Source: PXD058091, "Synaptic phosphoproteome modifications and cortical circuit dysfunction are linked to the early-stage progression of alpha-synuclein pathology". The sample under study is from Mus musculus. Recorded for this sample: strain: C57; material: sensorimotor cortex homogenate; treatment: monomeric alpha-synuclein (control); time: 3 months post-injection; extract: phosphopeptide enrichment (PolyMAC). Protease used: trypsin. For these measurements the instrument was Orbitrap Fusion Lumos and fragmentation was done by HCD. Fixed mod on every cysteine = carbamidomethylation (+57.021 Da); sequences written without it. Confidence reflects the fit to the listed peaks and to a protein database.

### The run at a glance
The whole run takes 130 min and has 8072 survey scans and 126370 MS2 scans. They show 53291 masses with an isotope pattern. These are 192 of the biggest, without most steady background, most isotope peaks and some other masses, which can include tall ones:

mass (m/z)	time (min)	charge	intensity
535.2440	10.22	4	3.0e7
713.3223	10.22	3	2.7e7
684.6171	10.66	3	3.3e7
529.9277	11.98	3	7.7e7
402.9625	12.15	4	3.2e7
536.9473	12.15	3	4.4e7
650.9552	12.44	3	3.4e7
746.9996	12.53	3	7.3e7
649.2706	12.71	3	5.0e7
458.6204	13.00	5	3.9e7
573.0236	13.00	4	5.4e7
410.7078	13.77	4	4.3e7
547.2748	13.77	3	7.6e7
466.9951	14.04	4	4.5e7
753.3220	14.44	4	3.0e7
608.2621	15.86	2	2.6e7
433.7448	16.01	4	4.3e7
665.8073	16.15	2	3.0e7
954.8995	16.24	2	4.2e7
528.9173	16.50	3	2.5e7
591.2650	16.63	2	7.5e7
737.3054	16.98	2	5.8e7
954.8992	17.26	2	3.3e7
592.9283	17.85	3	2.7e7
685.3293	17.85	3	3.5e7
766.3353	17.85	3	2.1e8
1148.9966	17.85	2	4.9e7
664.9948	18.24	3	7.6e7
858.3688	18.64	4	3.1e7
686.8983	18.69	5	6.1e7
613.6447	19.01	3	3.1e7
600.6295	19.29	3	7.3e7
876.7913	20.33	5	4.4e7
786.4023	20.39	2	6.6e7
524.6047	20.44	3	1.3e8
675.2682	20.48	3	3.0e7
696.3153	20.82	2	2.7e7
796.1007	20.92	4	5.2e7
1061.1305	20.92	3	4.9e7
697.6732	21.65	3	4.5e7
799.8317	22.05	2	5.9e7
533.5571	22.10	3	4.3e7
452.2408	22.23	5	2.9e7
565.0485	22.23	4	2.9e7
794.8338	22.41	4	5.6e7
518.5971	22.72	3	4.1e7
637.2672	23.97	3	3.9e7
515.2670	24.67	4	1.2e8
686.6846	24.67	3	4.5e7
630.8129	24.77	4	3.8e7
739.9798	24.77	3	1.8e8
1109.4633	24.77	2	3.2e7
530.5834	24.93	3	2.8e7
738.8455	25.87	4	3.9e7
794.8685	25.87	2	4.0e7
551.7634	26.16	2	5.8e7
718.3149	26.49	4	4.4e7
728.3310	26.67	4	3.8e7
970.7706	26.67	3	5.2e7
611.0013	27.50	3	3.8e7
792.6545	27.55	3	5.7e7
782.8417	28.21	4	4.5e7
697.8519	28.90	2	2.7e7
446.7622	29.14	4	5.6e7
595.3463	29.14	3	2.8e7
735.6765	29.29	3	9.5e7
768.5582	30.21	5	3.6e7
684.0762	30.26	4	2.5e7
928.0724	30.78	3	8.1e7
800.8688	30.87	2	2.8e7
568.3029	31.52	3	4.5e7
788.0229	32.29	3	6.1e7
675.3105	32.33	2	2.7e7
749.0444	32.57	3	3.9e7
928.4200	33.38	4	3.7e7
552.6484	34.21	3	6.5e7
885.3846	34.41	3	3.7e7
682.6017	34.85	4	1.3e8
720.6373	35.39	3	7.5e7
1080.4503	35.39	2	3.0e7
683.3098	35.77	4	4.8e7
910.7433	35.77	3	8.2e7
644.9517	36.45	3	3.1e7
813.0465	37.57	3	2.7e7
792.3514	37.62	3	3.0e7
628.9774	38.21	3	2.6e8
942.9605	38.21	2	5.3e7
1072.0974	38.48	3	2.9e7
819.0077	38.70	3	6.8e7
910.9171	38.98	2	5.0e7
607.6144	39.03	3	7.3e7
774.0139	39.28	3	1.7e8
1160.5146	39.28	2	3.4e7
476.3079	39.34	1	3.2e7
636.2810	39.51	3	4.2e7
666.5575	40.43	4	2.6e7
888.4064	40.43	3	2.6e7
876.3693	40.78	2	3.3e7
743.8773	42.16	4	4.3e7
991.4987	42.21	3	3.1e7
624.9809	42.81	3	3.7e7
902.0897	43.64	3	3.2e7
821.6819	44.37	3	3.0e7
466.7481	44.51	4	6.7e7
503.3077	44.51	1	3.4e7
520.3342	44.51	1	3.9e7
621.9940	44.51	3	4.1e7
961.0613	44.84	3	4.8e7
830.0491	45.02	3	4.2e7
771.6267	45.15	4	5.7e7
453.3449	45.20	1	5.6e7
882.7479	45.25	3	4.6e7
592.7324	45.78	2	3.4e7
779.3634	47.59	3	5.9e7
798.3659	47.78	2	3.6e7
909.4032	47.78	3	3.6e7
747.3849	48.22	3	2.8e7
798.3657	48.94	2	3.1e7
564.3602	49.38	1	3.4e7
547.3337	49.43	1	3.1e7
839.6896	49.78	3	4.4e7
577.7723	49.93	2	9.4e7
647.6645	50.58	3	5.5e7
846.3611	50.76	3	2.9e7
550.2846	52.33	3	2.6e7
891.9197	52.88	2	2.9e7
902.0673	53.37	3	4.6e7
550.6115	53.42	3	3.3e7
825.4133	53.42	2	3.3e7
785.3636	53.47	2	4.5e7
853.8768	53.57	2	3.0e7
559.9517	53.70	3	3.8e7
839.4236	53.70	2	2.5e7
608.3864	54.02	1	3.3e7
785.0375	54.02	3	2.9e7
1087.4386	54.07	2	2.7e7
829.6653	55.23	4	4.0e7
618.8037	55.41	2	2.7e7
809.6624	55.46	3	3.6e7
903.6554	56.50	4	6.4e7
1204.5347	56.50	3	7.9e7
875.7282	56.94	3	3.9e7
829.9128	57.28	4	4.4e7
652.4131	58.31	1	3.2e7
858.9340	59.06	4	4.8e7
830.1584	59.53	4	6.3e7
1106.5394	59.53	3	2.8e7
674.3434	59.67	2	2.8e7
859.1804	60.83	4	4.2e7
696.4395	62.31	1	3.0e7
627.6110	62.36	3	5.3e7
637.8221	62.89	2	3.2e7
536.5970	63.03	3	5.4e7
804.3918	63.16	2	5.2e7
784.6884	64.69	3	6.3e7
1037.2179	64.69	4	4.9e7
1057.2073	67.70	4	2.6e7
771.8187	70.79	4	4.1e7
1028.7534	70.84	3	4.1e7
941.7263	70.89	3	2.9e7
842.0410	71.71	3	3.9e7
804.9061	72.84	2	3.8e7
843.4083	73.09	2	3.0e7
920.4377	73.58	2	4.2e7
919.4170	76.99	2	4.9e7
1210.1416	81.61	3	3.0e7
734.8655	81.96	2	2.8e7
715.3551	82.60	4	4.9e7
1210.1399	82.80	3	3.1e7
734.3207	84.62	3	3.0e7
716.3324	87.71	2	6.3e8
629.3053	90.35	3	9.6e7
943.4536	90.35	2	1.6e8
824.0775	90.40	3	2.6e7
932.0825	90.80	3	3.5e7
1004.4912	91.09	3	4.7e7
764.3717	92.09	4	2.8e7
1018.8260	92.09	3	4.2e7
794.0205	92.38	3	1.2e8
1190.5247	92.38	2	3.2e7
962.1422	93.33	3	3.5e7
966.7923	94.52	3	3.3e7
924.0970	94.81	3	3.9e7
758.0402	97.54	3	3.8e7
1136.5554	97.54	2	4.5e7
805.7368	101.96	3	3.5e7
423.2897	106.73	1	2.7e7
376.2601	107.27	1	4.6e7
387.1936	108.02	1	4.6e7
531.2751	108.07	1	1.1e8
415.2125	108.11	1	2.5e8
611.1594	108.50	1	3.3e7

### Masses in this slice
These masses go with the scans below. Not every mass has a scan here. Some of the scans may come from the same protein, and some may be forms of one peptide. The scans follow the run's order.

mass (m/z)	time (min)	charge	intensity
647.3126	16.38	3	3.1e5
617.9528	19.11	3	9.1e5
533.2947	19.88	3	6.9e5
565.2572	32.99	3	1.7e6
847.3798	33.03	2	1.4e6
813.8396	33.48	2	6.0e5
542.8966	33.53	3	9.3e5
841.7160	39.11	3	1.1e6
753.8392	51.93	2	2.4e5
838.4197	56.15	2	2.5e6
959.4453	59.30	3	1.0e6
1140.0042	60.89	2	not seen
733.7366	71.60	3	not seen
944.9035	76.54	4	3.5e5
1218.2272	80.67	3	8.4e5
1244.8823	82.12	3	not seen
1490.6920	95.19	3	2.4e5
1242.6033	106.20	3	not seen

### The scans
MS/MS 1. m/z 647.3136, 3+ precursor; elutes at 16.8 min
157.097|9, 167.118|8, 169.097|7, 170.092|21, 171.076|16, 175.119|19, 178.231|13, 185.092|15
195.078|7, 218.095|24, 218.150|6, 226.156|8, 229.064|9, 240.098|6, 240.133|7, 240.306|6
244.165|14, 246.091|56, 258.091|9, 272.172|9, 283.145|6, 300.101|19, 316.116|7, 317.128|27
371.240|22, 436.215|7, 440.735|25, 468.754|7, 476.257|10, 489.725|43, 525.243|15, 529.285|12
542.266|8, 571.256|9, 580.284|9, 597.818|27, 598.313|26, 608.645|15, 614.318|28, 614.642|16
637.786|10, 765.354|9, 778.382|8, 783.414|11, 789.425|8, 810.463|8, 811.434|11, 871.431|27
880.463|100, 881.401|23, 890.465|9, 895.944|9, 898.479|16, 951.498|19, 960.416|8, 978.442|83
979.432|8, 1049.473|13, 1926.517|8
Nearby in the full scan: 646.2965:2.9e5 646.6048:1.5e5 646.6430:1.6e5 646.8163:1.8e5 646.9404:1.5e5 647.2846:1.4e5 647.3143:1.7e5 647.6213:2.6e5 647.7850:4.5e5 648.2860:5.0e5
Interpreted peaks:
175.119: y1 +R
580.284: y10++
637.786: y11++ +D
881.401: b10
978.442: b11 +P
614.318: precursor-H3PO4+++
Assignment: GEGPAVPGDTPPPT[Phospho]PRSAR picked at isotope +1
Reliability: 20%
Not ruled out: GEGPAVPGDT[Phospho]PPPTPRSAR picked at isotope +1 10%; GEGPAVPGDTPPPTPRS[Phospho]AR picked at isotope +1 10%
These differ only in where the modification sits.
Source protein: Liprin-alpha-3 (Ppfia3, P60469), if the peptide is right

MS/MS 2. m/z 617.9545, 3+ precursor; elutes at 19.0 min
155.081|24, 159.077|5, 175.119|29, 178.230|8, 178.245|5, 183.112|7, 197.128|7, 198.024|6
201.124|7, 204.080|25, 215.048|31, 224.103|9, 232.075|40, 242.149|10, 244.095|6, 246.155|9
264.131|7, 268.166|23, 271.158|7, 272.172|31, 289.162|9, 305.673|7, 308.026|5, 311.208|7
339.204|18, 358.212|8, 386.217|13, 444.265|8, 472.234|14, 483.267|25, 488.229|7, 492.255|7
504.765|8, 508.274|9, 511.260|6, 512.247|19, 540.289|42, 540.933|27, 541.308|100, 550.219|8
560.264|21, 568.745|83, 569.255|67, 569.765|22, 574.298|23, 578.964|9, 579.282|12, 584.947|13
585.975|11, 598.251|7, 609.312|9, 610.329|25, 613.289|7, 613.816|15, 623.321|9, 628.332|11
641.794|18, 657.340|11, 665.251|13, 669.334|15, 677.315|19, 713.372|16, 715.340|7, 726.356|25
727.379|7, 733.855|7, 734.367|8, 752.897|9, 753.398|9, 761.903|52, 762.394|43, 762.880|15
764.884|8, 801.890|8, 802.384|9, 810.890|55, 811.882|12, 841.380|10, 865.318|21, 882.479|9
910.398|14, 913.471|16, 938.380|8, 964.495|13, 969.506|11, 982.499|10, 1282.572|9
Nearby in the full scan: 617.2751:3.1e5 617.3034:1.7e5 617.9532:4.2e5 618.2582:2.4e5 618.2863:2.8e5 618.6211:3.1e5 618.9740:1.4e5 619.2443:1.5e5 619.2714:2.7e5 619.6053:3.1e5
Interpreted peaks:
175.119: y1 +R
541.308: y5
271.158: y5++
569.765: y11++
613.289: y12++ +S
1282.572: y13 +G
641.794: y13++
677.315: y14++ +A
733.855: y15++ +L
810.890: y17++ +PG
540.933: y17+++
232.075: b2 +AC
610.329: y6-H3PO4
305.673: y6-H3PO4++
882.479: y9-H3PO4
969.506: y10-H3PO4
628.332: y14-H3PO4++
713.372: y16-H3PO4++
761.903: y17-H3PO4++
801.890: y17-H2O++
802.384: y17-NH3++
204.080: a2
242.149: internal GLA
268.166: internal PGL
339.204: internal PGLA
Assignment: ACPGLAGSASGSKS[Phospho]PPATR
Reliability: 85%
Not ruled out: ACPGLAGSASGS[Phospho]KSPPATR 10%
These differ only in where the modification sits.
Source protein: Protein capicua homolog (Cic, Q924A2)

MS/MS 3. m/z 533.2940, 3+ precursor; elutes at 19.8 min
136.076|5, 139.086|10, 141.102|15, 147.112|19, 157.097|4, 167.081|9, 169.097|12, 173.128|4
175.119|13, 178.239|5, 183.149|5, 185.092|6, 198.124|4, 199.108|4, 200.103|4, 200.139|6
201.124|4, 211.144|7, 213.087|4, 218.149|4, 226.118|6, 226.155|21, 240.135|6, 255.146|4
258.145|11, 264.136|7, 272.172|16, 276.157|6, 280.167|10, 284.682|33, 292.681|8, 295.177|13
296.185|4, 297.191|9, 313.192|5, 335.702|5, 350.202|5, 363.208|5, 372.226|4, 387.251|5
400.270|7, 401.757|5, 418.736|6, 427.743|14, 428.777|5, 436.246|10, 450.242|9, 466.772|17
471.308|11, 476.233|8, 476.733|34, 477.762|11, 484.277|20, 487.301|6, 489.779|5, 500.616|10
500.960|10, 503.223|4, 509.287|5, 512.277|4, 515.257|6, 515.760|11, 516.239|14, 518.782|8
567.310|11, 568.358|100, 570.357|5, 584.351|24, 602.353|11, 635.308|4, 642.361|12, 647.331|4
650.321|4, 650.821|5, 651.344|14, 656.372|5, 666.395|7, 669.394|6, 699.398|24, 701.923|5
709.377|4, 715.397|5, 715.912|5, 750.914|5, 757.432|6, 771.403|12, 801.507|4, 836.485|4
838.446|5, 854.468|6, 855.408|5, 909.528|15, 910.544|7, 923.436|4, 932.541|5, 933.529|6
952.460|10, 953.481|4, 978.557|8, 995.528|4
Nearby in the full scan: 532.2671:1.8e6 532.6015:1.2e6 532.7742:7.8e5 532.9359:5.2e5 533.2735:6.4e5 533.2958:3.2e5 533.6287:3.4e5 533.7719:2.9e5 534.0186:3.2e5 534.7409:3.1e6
Interpreted peaks:
175.119: y1 +R
272.172: y2 +P
400.270: y3 +K
471.308: y4 +A
568.358: y5 +P
284.682: y5++
699.398: y6 +M
350.202: y6++
909.528: y8 +PL
651.344: y11++ +PKS[Phospho]
715.397: y12++ +K
750.914: y13++ +A
169.097: b2 +PA
297.191: b3 +K
450.242: b8++
515.760: b9++ +M
255.146: y2-NH3
978.557: y9-H3PO4
489.779: y9-H3PO4++
602.353: y11-H3PO4++
666.395: y12-H3PO4++
701.923: y13-H3PO4++
280.167: b3-NH3
296.185: b6-H3PO4++
801.507: b8-H3PO4
932.541: b9-H3PO4
466.772: b9-H3PO4++
141.102: a2
183.149: internal PL-CO
200.139: internal AK
211.144: internal PL
226.155: internal KP
Assignment: PAKPKS[Phospho]PLMPAKPR
Reliability: 99%
Not ruled out: none in contention
Source protein: Myelin-associated oligodendrocyte basic protein (Mobp, Q9D2P8)

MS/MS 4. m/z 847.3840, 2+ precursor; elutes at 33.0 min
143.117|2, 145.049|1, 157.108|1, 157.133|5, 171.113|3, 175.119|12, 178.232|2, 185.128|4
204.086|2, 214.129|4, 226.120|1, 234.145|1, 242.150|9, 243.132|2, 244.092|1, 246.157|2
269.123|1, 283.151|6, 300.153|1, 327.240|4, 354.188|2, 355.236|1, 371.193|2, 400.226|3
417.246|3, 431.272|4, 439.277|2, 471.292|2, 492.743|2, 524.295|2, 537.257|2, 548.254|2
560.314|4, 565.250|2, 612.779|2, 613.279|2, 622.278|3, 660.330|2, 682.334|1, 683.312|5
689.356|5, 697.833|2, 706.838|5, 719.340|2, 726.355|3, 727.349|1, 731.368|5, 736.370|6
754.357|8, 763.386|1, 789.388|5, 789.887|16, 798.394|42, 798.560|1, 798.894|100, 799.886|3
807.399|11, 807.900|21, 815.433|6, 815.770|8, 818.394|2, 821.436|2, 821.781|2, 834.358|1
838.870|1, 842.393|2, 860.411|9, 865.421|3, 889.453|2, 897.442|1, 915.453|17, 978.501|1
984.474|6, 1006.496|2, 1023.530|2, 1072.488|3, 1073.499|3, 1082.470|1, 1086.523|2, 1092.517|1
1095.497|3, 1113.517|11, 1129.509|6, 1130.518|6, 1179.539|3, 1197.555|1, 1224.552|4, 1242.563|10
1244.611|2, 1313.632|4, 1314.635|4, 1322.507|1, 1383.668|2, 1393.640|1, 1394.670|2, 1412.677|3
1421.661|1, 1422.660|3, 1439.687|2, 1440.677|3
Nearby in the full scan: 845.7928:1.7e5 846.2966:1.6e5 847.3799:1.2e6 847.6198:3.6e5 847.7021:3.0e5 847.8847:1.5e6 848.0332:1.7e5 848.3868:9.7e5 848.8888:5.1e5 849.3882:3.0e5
Interpreted peaks:
175.119: y1 +R
417.246: y3 +LE
660.330: y6 +GGE
731.368: y7 +A
860.411: y8 +E
1072.488: y10 +PD
1129.509: y11 +G
1313.632: y13 +AL
214.129: b2 +RG
565.250: b5 +S[Phospho]AL
834.358: b8 +GPD
157.108: y1-H2O
842.393: y8-H2O
1439.687: y15-H3PO4
283.151: b3-H3PO4
354.188: b4-H3PO4
524.295: b6-H3PO4
736.370: b8-H3PO4
865.421: b9-H3PO4
1179.539: b13-H3PO4
1421.661: b15-H3PO4
537.257: a5
798.394: precursor-H3PO4++
838.870: precursor-NH3++
242.150: internal ALG
244.092: internal GGE
300.153: internal GEL
1073.499: y10 13C
1130.518: y11 13C
1314.635: y13 13C
Assignment: RGS[Phospho]ALGPDEAGGELER
Reliability: 99%
Not ruled out: none in contention
Source protein: Liprin-alpha-3 (Ppfia3, P60469)

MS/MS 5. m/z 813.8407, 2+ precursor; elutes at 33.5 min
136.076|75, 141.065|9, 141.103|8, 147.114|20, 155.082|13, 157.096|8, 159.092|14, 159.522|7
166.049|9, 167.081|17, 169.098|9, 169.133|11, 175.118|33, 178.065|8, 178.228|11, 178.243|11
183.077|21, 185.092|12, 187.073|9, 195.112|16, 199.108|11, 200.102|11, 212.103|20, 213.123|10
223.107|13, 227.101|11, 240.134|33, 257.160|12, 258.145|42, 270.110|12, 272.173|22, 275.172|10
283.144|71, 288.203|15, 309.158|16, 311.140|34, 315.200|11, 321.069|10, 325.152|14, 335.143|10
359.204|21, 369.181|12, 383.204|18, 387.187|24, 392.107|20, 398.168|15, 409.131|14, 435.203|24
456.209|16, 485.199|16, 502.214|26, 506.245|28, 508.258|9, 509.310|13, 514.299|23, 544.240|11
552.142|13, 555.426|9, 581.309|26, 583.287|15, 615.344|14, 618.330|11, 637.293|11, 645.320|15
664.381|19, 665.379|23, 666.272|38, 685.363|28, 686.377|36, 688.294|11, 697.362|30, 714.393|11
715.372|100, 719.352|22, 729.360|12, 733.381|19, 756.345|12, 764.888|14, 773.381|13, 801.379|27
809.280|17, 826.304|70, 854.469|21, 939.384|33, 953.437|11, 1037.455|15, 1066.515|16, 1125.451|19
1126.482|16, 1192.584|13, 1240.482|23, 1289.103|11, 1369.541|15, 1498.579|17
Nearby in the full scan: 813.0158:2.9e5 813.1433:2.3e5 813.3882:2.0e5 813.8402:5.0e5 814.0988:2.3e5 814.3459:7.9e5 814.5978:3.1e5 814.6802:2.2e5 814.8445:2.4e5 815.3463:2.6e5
Interpreted peaks:
147.114: y1 +K
275.172: y2 +Q
435.203: y3 +C
506.245: y4 +A
666.272: y5 +C
826.304: y6 +C
939.384: y7 +I
1240.482: y9 +DW
1369.541: y10 +E
1498.579: y11 +E
258.145: b2 +KE
387.187: b3 +E
502.214: b4 +D
688.294: b5 +W
801.379: b6 +I
257.160: y2-H2O
809.280: y6-NH3
240.134: b2-H2O
369.181: b3-H2O
773.381: a6
392.107: internal CCA
544.240: internal EDWI
159.092: imm(W)
Assignment: KEEDWICCACQK
Reliability: 99%
Not ruled out: none in contention
Source protein: Myelin-associated oligodendrocyte basic protein (Mobp, Q9D2P8)

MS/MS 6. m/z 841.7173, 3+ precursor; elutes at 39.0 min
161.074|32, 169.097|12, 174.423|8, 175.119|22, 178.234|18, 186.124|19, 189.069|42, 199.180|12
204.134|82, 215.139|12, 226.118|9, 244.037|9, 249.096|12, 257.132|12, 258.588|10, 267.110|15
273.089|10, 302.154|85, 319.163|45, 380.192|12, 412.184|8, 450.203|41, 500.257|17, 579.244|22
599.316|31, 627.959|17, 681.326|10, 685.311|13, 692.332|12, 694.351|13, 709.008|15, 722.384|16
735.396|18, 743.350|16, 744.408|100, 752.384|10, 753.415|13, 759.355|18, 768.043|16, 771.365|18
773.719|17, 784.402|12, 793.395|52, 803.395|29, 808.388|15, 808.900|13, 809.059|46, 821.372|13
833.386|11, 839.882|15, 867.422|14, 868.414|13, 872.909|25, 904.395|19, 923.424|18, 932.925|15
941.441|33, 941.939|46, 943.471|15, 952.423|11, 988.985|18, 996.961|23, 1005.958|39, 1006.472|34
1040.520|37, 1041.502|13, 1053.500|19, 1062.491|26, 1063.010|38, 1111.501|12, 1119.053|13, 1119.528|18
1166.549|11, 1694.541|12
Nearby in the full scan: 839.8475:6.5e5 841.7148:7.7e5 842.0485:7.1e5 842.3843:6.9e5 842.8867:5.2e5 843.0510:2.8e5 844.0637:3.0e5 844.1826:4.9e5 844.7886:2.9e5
Interpreted peaks:
204.134: y2 +GK
319.163: y3 +D
450.203: y4 +M
579.244: y5 +E
692.332: y6 +I
821.372: y7 +E
771.365: y13++
1111.501: y19++
189.069: b2 +GM
302.154: b3 +I
186.124: y2-H2O
1119.528: y10-H3PO4
808.388: y15-H3PO4++
872.909: y16-H3PO4++
941.441: y17-H3PO4++
1005.958: y18-H3PO4++
1119.053: y20-H3PO4++
867.422: b16-H3PO4++
161.074: a2
809.059: precursor-H3PO4+++
169.097: internal PA
267.110: internal EH
380.192: internal IEH
941.939: y17-H3PO4++ 13C
Assignment: GMIIEHEGDRPAS[Phospho]KTEIEMDGK
Reliability: 60%
Not ruled out: GMIIEHEGDRPASKT[Phospho]EIEMDGK 40%
These differ only in where the modification sits.
Source protein: Sodium/calcium exchanger 1 (Q9ET74)

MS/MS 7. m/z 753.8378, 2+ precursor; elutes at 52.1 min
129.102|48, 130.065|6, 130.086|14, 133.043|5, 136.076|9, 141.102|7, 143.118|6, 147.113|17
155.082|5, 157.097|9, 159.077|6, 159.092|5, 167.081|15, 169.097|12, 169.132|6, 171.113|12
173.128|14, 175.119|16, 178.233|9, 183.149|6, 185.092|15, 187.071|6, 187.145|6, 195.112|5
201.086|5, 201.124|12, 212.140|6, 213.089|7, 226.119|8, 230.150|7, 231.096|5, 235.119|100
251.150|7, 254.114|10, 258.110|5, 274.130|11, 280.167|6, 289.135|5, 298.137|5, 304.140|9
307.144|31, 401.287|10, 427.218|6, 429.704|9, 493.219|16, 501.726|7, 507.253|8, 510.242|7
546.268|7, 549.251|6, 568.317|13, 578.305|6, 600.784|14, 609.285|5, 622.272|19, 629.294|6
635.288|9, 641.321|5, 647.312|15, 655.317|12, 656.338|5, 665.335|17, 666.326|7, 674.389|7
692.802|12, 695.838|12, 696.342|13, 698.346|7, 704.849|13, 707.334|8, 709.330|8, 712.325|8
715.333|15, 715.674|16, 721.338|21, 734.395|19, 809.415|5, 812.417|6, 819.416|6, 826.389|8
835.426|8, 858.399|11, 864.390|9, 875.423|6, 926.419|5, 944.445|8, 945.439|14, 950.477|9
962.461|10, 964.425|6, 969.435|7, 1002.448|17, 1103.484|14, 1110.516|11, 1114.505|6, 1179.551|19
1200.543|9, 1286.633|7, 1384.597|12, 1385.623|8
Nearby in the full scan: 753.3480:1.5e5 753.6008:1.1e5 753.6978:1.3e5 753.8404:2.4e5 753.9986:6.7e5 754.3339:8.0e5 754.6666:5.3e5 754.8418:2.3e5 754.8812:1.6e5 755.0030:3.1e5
Interpreted peaks:
175.119: y1 +R
401.287: y3 +IL
674.389: y6 +TGD
950.477: y8 +EF
1110.516: y9 +C
230.150: b2 +KT
1179.551: y10-H3PO4
212.140: b2-H2O
704.849: precursor-H3PO4++
133.043: imm(C(cam))
Assignment: KTS[Phospho]CEFTGDILR
Reliability: 85%
Not ruled out: none in contention
Source protein: V-type proton ATPase subunit B, brain isoform (Atp6v1b2, P62814)

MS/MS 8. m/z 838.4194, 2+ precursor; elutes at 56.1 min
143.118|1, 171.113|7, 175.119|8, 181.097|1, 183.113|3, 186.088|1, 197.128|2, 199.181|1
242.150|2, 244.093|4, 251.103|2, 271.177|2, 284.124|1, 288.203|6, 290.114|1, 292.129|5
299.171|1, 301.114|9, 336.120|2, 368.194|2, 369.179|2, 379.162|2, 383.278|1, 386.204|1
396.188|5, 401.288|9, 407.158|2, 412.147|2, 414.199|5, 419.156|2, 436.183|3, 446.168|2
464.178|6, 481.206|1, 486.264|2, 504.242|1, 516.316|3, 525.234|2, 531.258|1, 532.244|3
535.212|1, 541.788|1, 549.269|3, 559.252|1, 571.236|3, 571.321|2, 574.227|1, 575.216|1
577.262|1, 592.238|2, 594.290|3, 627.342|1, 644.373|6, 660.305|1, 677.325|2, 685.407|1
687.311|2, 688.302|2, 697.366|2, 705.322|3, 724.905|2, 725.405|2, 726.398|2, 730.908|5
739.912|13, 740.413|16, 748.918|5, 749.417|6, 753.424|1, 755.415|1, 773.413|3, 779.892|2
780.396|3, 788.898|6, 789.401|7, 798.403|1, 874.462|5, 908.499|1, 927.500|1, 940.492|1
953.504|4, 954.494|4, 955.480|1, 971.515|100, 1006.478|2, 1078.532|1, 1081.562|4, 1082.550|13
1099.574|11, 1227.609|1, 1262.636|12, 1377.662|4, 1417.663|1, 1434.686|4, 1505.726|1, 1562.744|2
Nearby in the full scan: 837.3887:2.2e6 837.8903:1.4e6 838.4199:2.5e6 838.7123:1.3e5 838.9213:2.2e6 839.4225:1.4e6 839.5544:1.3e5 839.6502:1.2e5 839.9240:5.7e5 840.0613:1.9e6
Interpreted peaks:
175.119: y1 +R
288.203: y2 +L
401.288: y3 +I
516.316: y4 +D
644.373: y5 +Q
773.413: y6 +E
874.462: y7 +T
971.515: y8 +P
486.264: y8++
1099.574: y9 +Q
1262.636: y10 +Y
1377.662: y11 +D
1434.686: y12 +G
1505.726: y13 +A
1562.744: y14 +G
171.113: b2 +IG
242.150: b3 +A
299.171: b4 +G
414.199: b5 +D
577.262: b6 +Y
705.322: b7 +Q
271.177: y2-NH3
383.278: y3-H2O
627.342: y5-NH3
953.504: y8-H2O
954.494: y8-NH3
1081.562: y9-H2O
1082.550: y9-NH3
1417.663: y12-NH3
396.188: b5-H2O
559.252: b6-H2O
687.311: b7-H2O
143.118: a2
386.204: a5
549.269: a6
677.325: a7
186.088: internal GAG
244.093: internal QD
292.129: internal YQ
301.114: internal GAGD
336.120: internal GDY
407.158: internal DYQ
464.178: internal GDYQ
571.236: internal PTEQD
Assignment: IGAGDYQPTEQDILR
Reliability: 99%
Not ruled out: none in contention
Source protein: Guanine nucleotide-binding protein G(o) subunit alpha (Gnao1, P18872)

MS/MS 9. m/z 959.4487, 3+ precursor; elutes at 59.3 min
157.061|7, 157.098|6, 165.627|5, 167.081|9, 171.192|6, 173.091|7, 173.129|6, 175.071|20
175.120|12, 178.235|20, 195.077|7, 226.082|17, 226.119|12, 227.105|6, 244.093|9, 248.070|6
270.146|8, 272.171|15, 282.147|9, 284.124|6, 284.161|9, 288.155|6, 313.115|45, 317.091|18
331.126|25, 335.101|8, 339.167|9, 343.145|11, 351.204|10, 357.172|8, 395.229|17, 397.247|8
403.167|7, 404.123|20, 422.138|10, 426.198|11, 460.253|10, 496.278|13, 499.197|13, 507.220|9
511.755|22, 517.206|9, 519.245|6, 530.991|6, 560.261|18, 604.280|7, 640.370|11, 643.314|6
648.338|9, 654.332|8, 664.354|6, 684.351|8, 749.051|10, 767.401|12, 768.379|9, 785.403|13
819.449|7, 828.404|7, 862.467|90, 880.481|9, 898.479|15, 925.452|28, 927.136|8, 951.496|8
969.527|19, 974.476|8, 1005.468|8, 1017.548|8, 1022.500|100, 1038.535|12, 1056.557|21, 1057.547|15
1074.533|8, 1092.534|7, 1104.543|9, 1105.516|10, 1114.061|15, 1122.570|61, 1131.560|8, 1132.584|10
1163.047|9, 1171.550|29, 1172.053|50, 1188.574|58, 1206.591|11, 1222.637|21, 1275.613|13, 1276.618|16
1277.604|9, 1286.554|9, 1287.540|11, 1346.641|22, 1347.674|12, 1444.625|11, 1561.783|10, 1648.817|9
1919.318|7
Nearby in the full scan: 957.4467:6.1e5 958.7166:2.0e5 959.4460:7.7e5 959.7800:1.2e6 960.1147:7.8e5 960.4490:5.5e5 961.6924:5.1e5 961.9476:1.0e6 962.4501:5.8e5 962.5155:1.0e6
Interpreted peaks:
175.120: y1 +R
272.171: y2 +P
460.253: y4 +ST
654.332: y6 +GH
828.404: y8 +SS
925.452: y9 +P
1022.500: y10 +P
511.755: y10++
1286.554: y12 +PS[Phospho]
1444.625: y14 +AS
1171.550: y23++
175.071: b2 +SS
335.101: b3 +C
422.138: b4 +S
1005.468: y10-NH3
1188.574: y12-H3PO4
1275.613: y13-H3PO4
1346.641: y14-H3PO4
1122.570: y23-H3PO4++
1163.047: y23-NH3++
1222.637: y25-H3PO4++
157.061: b2-H2O
317.091: b3-H2O
404.123: b4-H2O
517.206: b5-H2O
282.147: internal PPS
395.229: internal SLPP
426.198: internal PPSSG
496.278: internal PPSLT
1172.053: y23++ 13C
1276.618: y13-H3PO4 13C
Assignment: SSCSLPPSLTTSTLASPS[Phospho]PPSSGHSTPR
Reliability: 95%
Not ruled out: none in contention
Source protein: Liprin-alpha-3 (Ppfia3, P60469)

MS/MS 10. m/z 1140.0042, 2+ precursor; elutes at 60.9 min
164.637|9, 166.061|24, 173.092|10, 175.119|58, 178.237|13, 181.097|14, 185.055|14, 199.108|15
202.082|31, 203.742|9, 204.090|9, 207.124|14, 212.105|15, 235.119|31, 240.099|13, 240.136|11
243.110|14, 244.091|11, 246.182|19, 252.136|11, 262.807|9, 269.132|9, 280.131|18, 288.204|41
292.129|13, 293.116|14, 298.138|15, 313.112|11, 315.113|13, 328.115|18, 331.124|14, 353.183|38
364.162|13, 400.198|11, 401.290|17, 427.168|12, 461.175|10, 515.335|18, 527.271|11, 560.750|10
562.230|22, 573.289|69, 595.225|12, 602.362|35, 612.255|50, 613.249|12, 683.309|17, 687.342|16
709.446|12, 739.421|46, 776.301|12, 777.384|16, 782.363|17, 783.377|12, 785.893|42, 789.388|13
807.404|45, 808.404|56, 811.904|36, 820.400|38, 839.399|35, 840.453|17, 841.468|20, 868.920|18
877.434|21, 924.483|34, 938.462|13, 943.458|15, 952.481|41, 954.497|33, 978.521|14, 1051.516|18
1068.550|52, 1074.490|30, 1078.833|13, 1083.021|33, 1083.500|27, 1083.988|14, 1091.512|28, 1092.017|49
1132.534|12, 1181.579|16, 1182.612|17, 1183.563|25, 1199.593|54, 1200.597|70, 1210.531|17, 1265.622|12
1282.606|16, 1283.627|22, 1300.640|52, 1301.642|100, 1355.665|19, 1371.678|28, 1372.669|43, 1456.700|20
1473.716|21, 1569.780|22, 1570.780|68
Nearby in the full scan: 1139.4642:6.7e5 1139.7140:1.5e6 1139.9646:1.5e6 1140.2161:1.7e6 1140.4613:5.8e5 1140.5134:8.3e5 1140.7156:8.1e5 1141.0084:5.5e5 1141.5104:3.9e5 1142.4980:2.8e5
Interpreted peaks:
175.119: y1 +R
288.204: y2 +L
401.290: y3 +I
515.335: y4 +N
602.362: y5 +S
739.421: y6 +H
954.497: y8 +NT
1068.550: y9 +N
1199.593: y10 +M
1300.640: y11 +T
1371.678: y12 +A
1569.780: y14 +PT
298.138: b3 +[Gln->pyro-Glu]-QSV
1051.516: y9-NH3
1181.579: y10-H2O
1283.627: y11-NH3
280.131: b3-H2O
1200.597: y10 13C
Assignment: [Gln->pyro-Glu]-QSVMNS[Phospho]PTATMNNTHSNILR
Reliability: 90%
Not ruled out: [Gln->pyro-Glu]-QS[Phospho]VMNSPTATMNNTHSNILR 10%
These differ only in where the modification sits.
Source protein: Glutamate receptor ionotropic, NMDA 2B (Grin2b, Q01097)

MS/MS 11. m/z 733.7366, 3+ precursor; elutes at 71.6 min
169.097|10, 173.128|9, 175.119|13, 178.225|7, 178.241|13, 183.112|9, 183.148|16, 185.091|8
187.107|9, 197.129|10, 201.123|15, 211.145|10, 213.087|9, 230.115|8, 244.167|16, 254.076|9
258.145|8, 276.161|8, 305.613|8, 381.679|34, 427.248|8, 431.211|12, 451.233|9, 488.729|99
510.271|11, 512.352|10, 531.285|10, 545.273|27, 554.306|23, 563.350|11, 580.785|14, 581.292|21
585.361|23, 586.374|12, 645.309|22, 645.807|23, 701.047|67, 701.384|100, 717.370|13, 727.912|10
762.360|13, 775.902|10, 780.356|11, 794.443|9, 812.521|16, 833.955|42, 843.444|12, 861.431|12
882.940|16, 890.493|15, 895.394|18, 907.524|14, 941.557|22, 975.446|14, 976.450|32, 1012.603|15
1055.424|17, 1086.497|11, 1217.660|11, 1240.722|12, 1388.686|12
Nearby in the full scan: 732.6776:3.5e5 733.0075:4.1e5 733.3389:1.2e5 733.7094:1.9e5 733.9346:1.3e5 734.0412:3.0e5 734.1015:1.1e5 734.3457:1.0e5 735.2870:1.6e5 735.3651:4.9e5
Interpreted peaks:
175.119: y1 +R
201.123: b2 +SI
861.431: b7
431.211: b7++
976.450: b8 +D
488.729: b8++
545.273: b9++ +L
183.112: b2-H2O
173.128: a2
Assignment: SIMERIMDLPTLLRHAFR
Reliability: 90%
Not ruled out: none in contention
Source protein: E3 ubiquitin-protein ligase RNF170 (Rnf170, Q8CBG9)

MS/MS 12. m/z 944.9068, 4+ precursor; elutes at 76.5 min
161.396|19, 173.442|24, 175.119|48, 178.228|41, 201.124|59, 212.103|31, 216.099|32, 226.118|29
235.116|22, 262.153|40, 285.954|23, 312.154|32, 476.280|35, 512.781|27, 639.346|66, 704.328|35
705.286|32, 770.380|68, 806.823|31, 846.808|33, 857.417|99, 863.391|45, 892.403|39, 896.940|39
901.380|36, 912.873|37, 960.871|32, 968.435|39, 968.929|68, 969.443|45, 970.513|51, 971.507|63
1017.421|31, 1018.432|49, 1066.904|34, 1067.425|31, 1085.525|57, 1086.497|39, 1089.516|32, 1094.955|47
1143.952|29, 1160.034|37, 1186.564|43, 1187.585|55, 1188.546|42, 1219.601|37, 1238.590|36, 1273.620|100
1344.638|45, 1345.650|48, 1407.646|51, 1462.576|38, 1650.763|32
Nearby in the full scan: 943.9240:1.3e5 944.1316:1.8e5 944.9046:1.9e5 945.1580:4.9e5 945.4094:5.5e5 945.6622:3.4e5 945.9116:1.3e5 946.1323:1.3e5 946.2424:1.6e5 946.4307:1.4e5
Interpreted peaks:
175.119: y1 +R
262.153: y2 +S
476.280: y4 +TL
639.346: y5 +Y
770.380: y6 +M
857.417: y7 +S
970.513: y8 +I
1085.525: y9 +D
1186.564: y10 +T
1273.620: y11 +S
1344.638: y12 +A
901.380: y35++++
960.871: b19++
846.808: b16-NH3++
1017.421: b22-H3PO4++
212.103: internal PGG
1345.650: y12 13C
Assignment: SSSRGSSEAS[Phospho]PSRDAS[Phospho]PGGPGGPGFASTDISMYTLSR
Reliability: 15%
Not ruled out: SSSRGSS[Phospho]EAS[Phospho]PSRDASPGGPGGPGFASTDISMYTLSR 10%; SSSRGS[Phospho]SEAS[Phospho]PSRDASPGGPGGPGFASTDISMYTLSR 10%; SSS[Phospho]RGSSEAS[Phospho]PSRDASPGGPGGPGFASTDISMYTLSR 5%
These differ only in where the modification sits.
Source protein: Voltage-dependent calcium channel gamma-8 subunit (Cacng8, Q8VHW2), if the peptide is right

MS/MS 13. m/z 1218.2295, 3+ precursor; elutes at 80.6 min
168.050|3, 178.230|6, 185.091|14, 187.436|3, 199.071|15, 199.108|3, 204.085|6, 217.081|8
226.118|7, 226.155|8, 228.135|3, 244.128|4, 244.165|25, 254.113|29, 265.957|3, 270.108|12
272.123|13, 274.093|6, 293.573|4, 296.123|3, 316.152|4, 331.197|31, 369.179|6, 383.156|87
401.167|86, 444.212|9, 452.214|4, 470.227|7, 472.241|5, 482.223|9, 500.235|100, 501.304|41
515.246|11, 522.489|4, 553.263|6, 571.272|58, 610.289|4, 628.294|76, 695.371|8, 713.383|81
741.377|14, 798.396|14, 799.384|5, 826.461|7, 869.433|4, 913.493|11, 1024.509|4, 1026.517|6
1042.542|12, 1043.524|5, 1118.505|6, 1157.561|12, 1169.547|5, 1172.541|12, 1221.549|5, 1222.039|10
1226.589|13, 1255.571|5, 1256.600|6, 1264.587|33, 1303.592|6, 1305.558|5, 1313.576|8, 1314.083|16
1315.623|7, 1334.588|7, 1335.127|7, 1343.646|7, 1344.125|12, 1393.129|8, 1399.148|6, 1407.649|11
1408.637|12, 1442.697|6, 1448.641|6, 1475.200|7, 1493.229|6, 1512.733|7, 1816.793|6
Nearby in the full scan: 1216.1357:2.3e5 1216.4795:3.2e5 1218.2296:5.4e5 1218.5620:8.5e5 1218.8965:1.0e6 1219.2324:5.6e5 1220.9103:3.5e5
Interpreted peaks:
244.165: y2 +PK
331.197: y3 +S
501.304: y5 +GL
713.383: y7 +PD
826.461: y8 +L
913.493: y9 +S
1042.542: y10 +E
1157.561: y11 +D
1221.549: y23++
1313.576: y25++ +PS
185.091: b2 +[Acetyl]-AA
272.123: b3 +S
401.167: b4 +E
500.235: b5 +V
571.272: b6 +A
628.294: b7 +G
741.377: b8 +L
798.396: b9 +G
869.433: b10 +A
226.155: y2-H2O
695.371: y7-H2O
1226.589: y12-H3PO4
1172.541: y23-H3PO4++
1264.587: y25-H3PO4++
1407.649: y29-H3PO4++
254.113: b3-H2O
383.156: b4-H2O
482.223: b5-H2O
553.263: b6-H2O
610.289: b7-H2O
244.128: a3
472.241: a5
199.071: internal SE-H2O
199.108: internal TP
217.081: internal SE
228.135: internal VAG
270.108: internal PDG
316.152: internal SEV
369.179: internal PSPS
470.227: internal PDGLS
1314.083: y25++ 13C
Assignment: [Acetyl]-AASEVAGLGAGTPSPSESSALCASKS[Phospho]DESLPDGLSPK
Reliability: 75%
Not ruled out: [Acetyl]-AASEVAGLGAGTPSPSESSALCAS[Phospho]KSDESLPDGLSPK 10%
These differ only in where the modification sits.
Source protein: RING finger protein 214 (Rnf214, Q8BFU3)

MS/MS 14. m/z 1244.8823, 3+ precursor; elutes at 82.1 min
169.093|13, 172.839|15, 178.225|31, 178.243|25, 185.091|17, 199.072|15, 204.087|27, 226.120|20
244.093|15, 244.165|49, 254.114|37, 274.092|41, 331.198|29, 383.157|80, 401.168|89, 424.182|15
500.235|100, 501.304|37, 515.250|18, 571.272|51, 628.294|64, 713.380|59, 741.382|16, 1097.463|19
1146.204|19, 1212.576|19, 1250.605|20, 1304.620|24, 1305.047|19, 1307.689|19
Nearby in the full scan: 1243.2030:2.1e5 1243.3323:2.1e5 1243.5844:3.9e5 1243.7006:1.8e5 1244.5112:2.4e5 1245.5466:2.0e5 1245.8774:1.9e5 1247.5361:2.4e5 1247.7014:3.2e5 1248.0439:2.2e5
Interpreted peaks:
244.165: y2 +PK
331.198: y3 +S
501.304: y5 +GL
713.380: y7 +PD
1305.047: y24++
185.091: b2 +[Acetyl]-AA
401.168: b4 +SE
500.235: b5 +V
571.272: b6 +A
628.294: b7 +G
741.382: b8 +L
254.114: b3-H2O
383.157: b4-H2O
Assignment: [Acetyl]-AASEVAGLGAGTPS[Phospho]PSESSALCASKSDES[Phospho]LPDGLSPK
Reliability: 10%
Not ruled out: [Acetyl]-AASEVAGLGAGTPS[Phospho]PSESSALCASKS[Phospho]DESLPDGLSPK 5%; [Acetyl]-AASEVAGLGAGT[Phospho]PS[Phospho]PSESSALCASKSDESLPDGLSPK 5%; [Acetyl]-AASEVAGLGAGT[Phospho]PSPSESSALCASKSDES[Phospho]LPDGLSPK 5%
These differ only in where the modification sits.
Source protein: RING finger protein 214 (Rnf214, Q8BFU3), if the peptide is right

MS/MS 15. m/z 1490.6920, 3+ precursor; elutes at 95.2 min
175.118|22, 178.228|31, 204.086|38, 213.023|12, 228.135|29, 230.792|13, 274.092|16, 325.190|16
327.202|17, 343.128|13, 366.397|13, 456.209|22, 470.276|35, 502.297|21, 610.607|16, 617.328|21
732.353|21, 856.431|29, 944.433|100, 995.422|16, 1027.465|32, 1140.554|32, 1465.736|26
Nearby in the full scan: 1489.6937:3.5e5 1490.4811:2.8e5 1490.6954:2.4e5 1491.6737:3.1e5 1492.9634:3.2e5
Interpreted peaks:
175.118: y1 +R
502.297: y4 +DIV
617.328: y5 +D
732.353: y6 +D
944.433: y8 +PD
1027.465: y17++
228.135: b2 +QV
327.202: b3 +V
1140.554: y10-H3PO4
470.276: internal PPFK
Assignment: QVVPPFKPNISGEFGLDNFDSQFTNEPVQLT[Phospho]PDDDDIVR
Reliability: 60%
Not ruled out: none in contention
Source protein: Protein kinase C iota type (Prkci, Q62074), if the peptide is right

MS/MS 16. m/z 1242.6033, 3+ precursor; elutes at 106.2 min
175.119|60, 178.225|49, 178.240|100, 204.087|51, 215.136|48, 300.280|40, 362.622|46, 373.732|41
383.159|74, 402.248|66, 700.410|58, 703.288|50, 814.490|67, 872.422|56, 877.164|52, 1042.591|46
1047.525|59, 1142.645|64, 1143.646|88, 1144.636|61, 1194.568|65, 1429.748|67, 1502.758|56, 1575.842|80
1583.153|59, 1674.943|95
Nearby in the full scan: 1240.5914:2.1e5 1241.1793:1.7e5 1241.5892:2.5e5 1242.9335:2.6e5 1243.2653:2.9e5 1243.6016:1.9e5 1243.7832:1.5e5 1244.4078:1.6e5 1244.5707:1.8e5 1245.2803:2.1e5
Interpreted peaks:
175.119: y1 +R
402.248: y3 +NL
1042.591: y9
1143.646: y10 +T
1575.842: y14
703.288: b5
Assignment: EIYCHMTCATDTNNIQVVFDAVTDIIIAN[Deamidated]NLR
Reliability: 45%
Not ruled out: none in contention
Source protein: Guanine nucleotide-binding protein G(o) subunit alpha (Gnao1, P18872), if the peptide is right

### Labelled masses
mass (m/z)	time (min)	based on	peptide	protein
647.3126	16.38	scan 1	GEGPAVPGDTPPPT[Phospho]PRSAR picked at isotope +1 (only a guess)	Ppfia3, if the peptide is right
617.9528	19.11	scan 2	ACPGLAGSASGSKS[Phospho]PPATR (site uncertain)	Cic
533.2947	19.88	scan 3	PAKPKS[Phospho]PLMPAKPR	Mobp
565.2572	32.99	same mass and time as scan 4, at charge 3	RGS[Phospho]ALGPDEAGGELER	Ppfia3
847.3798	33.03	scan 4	RGS[Phospho]ALGPDEAGGELER	Ppfia3
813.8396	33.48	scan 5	KEEDWICCACQK	Mobp
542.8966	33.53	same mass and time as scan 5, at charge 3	KEEDWICCACQK	Mobp
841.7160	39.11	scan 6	GMIIEHEGDRPAS[Phospho]KTEIEMDGK (site uncertain)	Sodium/calcium exchanger 1 (Q9ET74)
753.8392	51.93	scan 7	KTS[Phospho]CEFTGDILR	Atp6v1b2
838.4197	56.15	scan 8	IGAGDYQPTEQDILR	Gnao1
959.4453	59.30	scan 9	SSCSLPPSLTTSTLASPS[Phospho]PPSSGHSTPR	Ppfia3
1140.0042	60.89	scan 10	[Gln->pyro-Glu]-QSVMNS[Phospho]PTATMNNTHSNILR (site uncertain)	Grin2b
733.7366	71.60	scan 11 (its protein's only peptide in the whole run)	SIMERIMDLPTLLRHAFR	Rnf170 (rests on one peptide)
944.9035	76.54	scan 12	SSSRGSSEAS[Phospho]PSRDAS[Phospho]PGGPGGPGFASTDISMYTLSR (only a guess)	Cacng8, if the peptide is right
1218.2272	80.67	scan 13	[Acetyl]-AASEVAGLGAGTPSPSESSALCASKS[Phospho]DESLPDGLSPK (site uncertain)	Rnf214
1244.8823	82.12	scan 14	[Acetyl]-AASEVAGLGAGTPS[Phospho]PSESSALCASKSDES[Phospho]LPDGLSPK (only a guess)	Rnf214, if the peptide is right
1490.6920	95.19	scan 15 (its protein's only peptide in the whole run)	QVVPPFKPNISGEFGLDNFDSQFTNEPVQLT[Phospho]PDDDDIVR (uncertain)	Prkci, if the peptide is right (rests on one peptide)
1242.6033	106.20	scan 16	EIYCHMTCATDTNNIQVVFDAVTDIIIAN[Deamidated]NLR (only a guess)	Gnao1, if the peptide is right

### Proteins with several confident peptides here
- Scans 3 and 5: 2 peptides of Myelin-associated oligodendrocyte basic protein (Mobp, Q9D2P8). These scans cover residues 56-67 and 93-106 of its 170 residues.
- Scans 4 and 9: 2 peptides of Liprin-alpha-3 (Ppfia3, P60469). These scans cover residues 15-30 and 651-678 of its 1194 residues. Scan 1 may belong here too.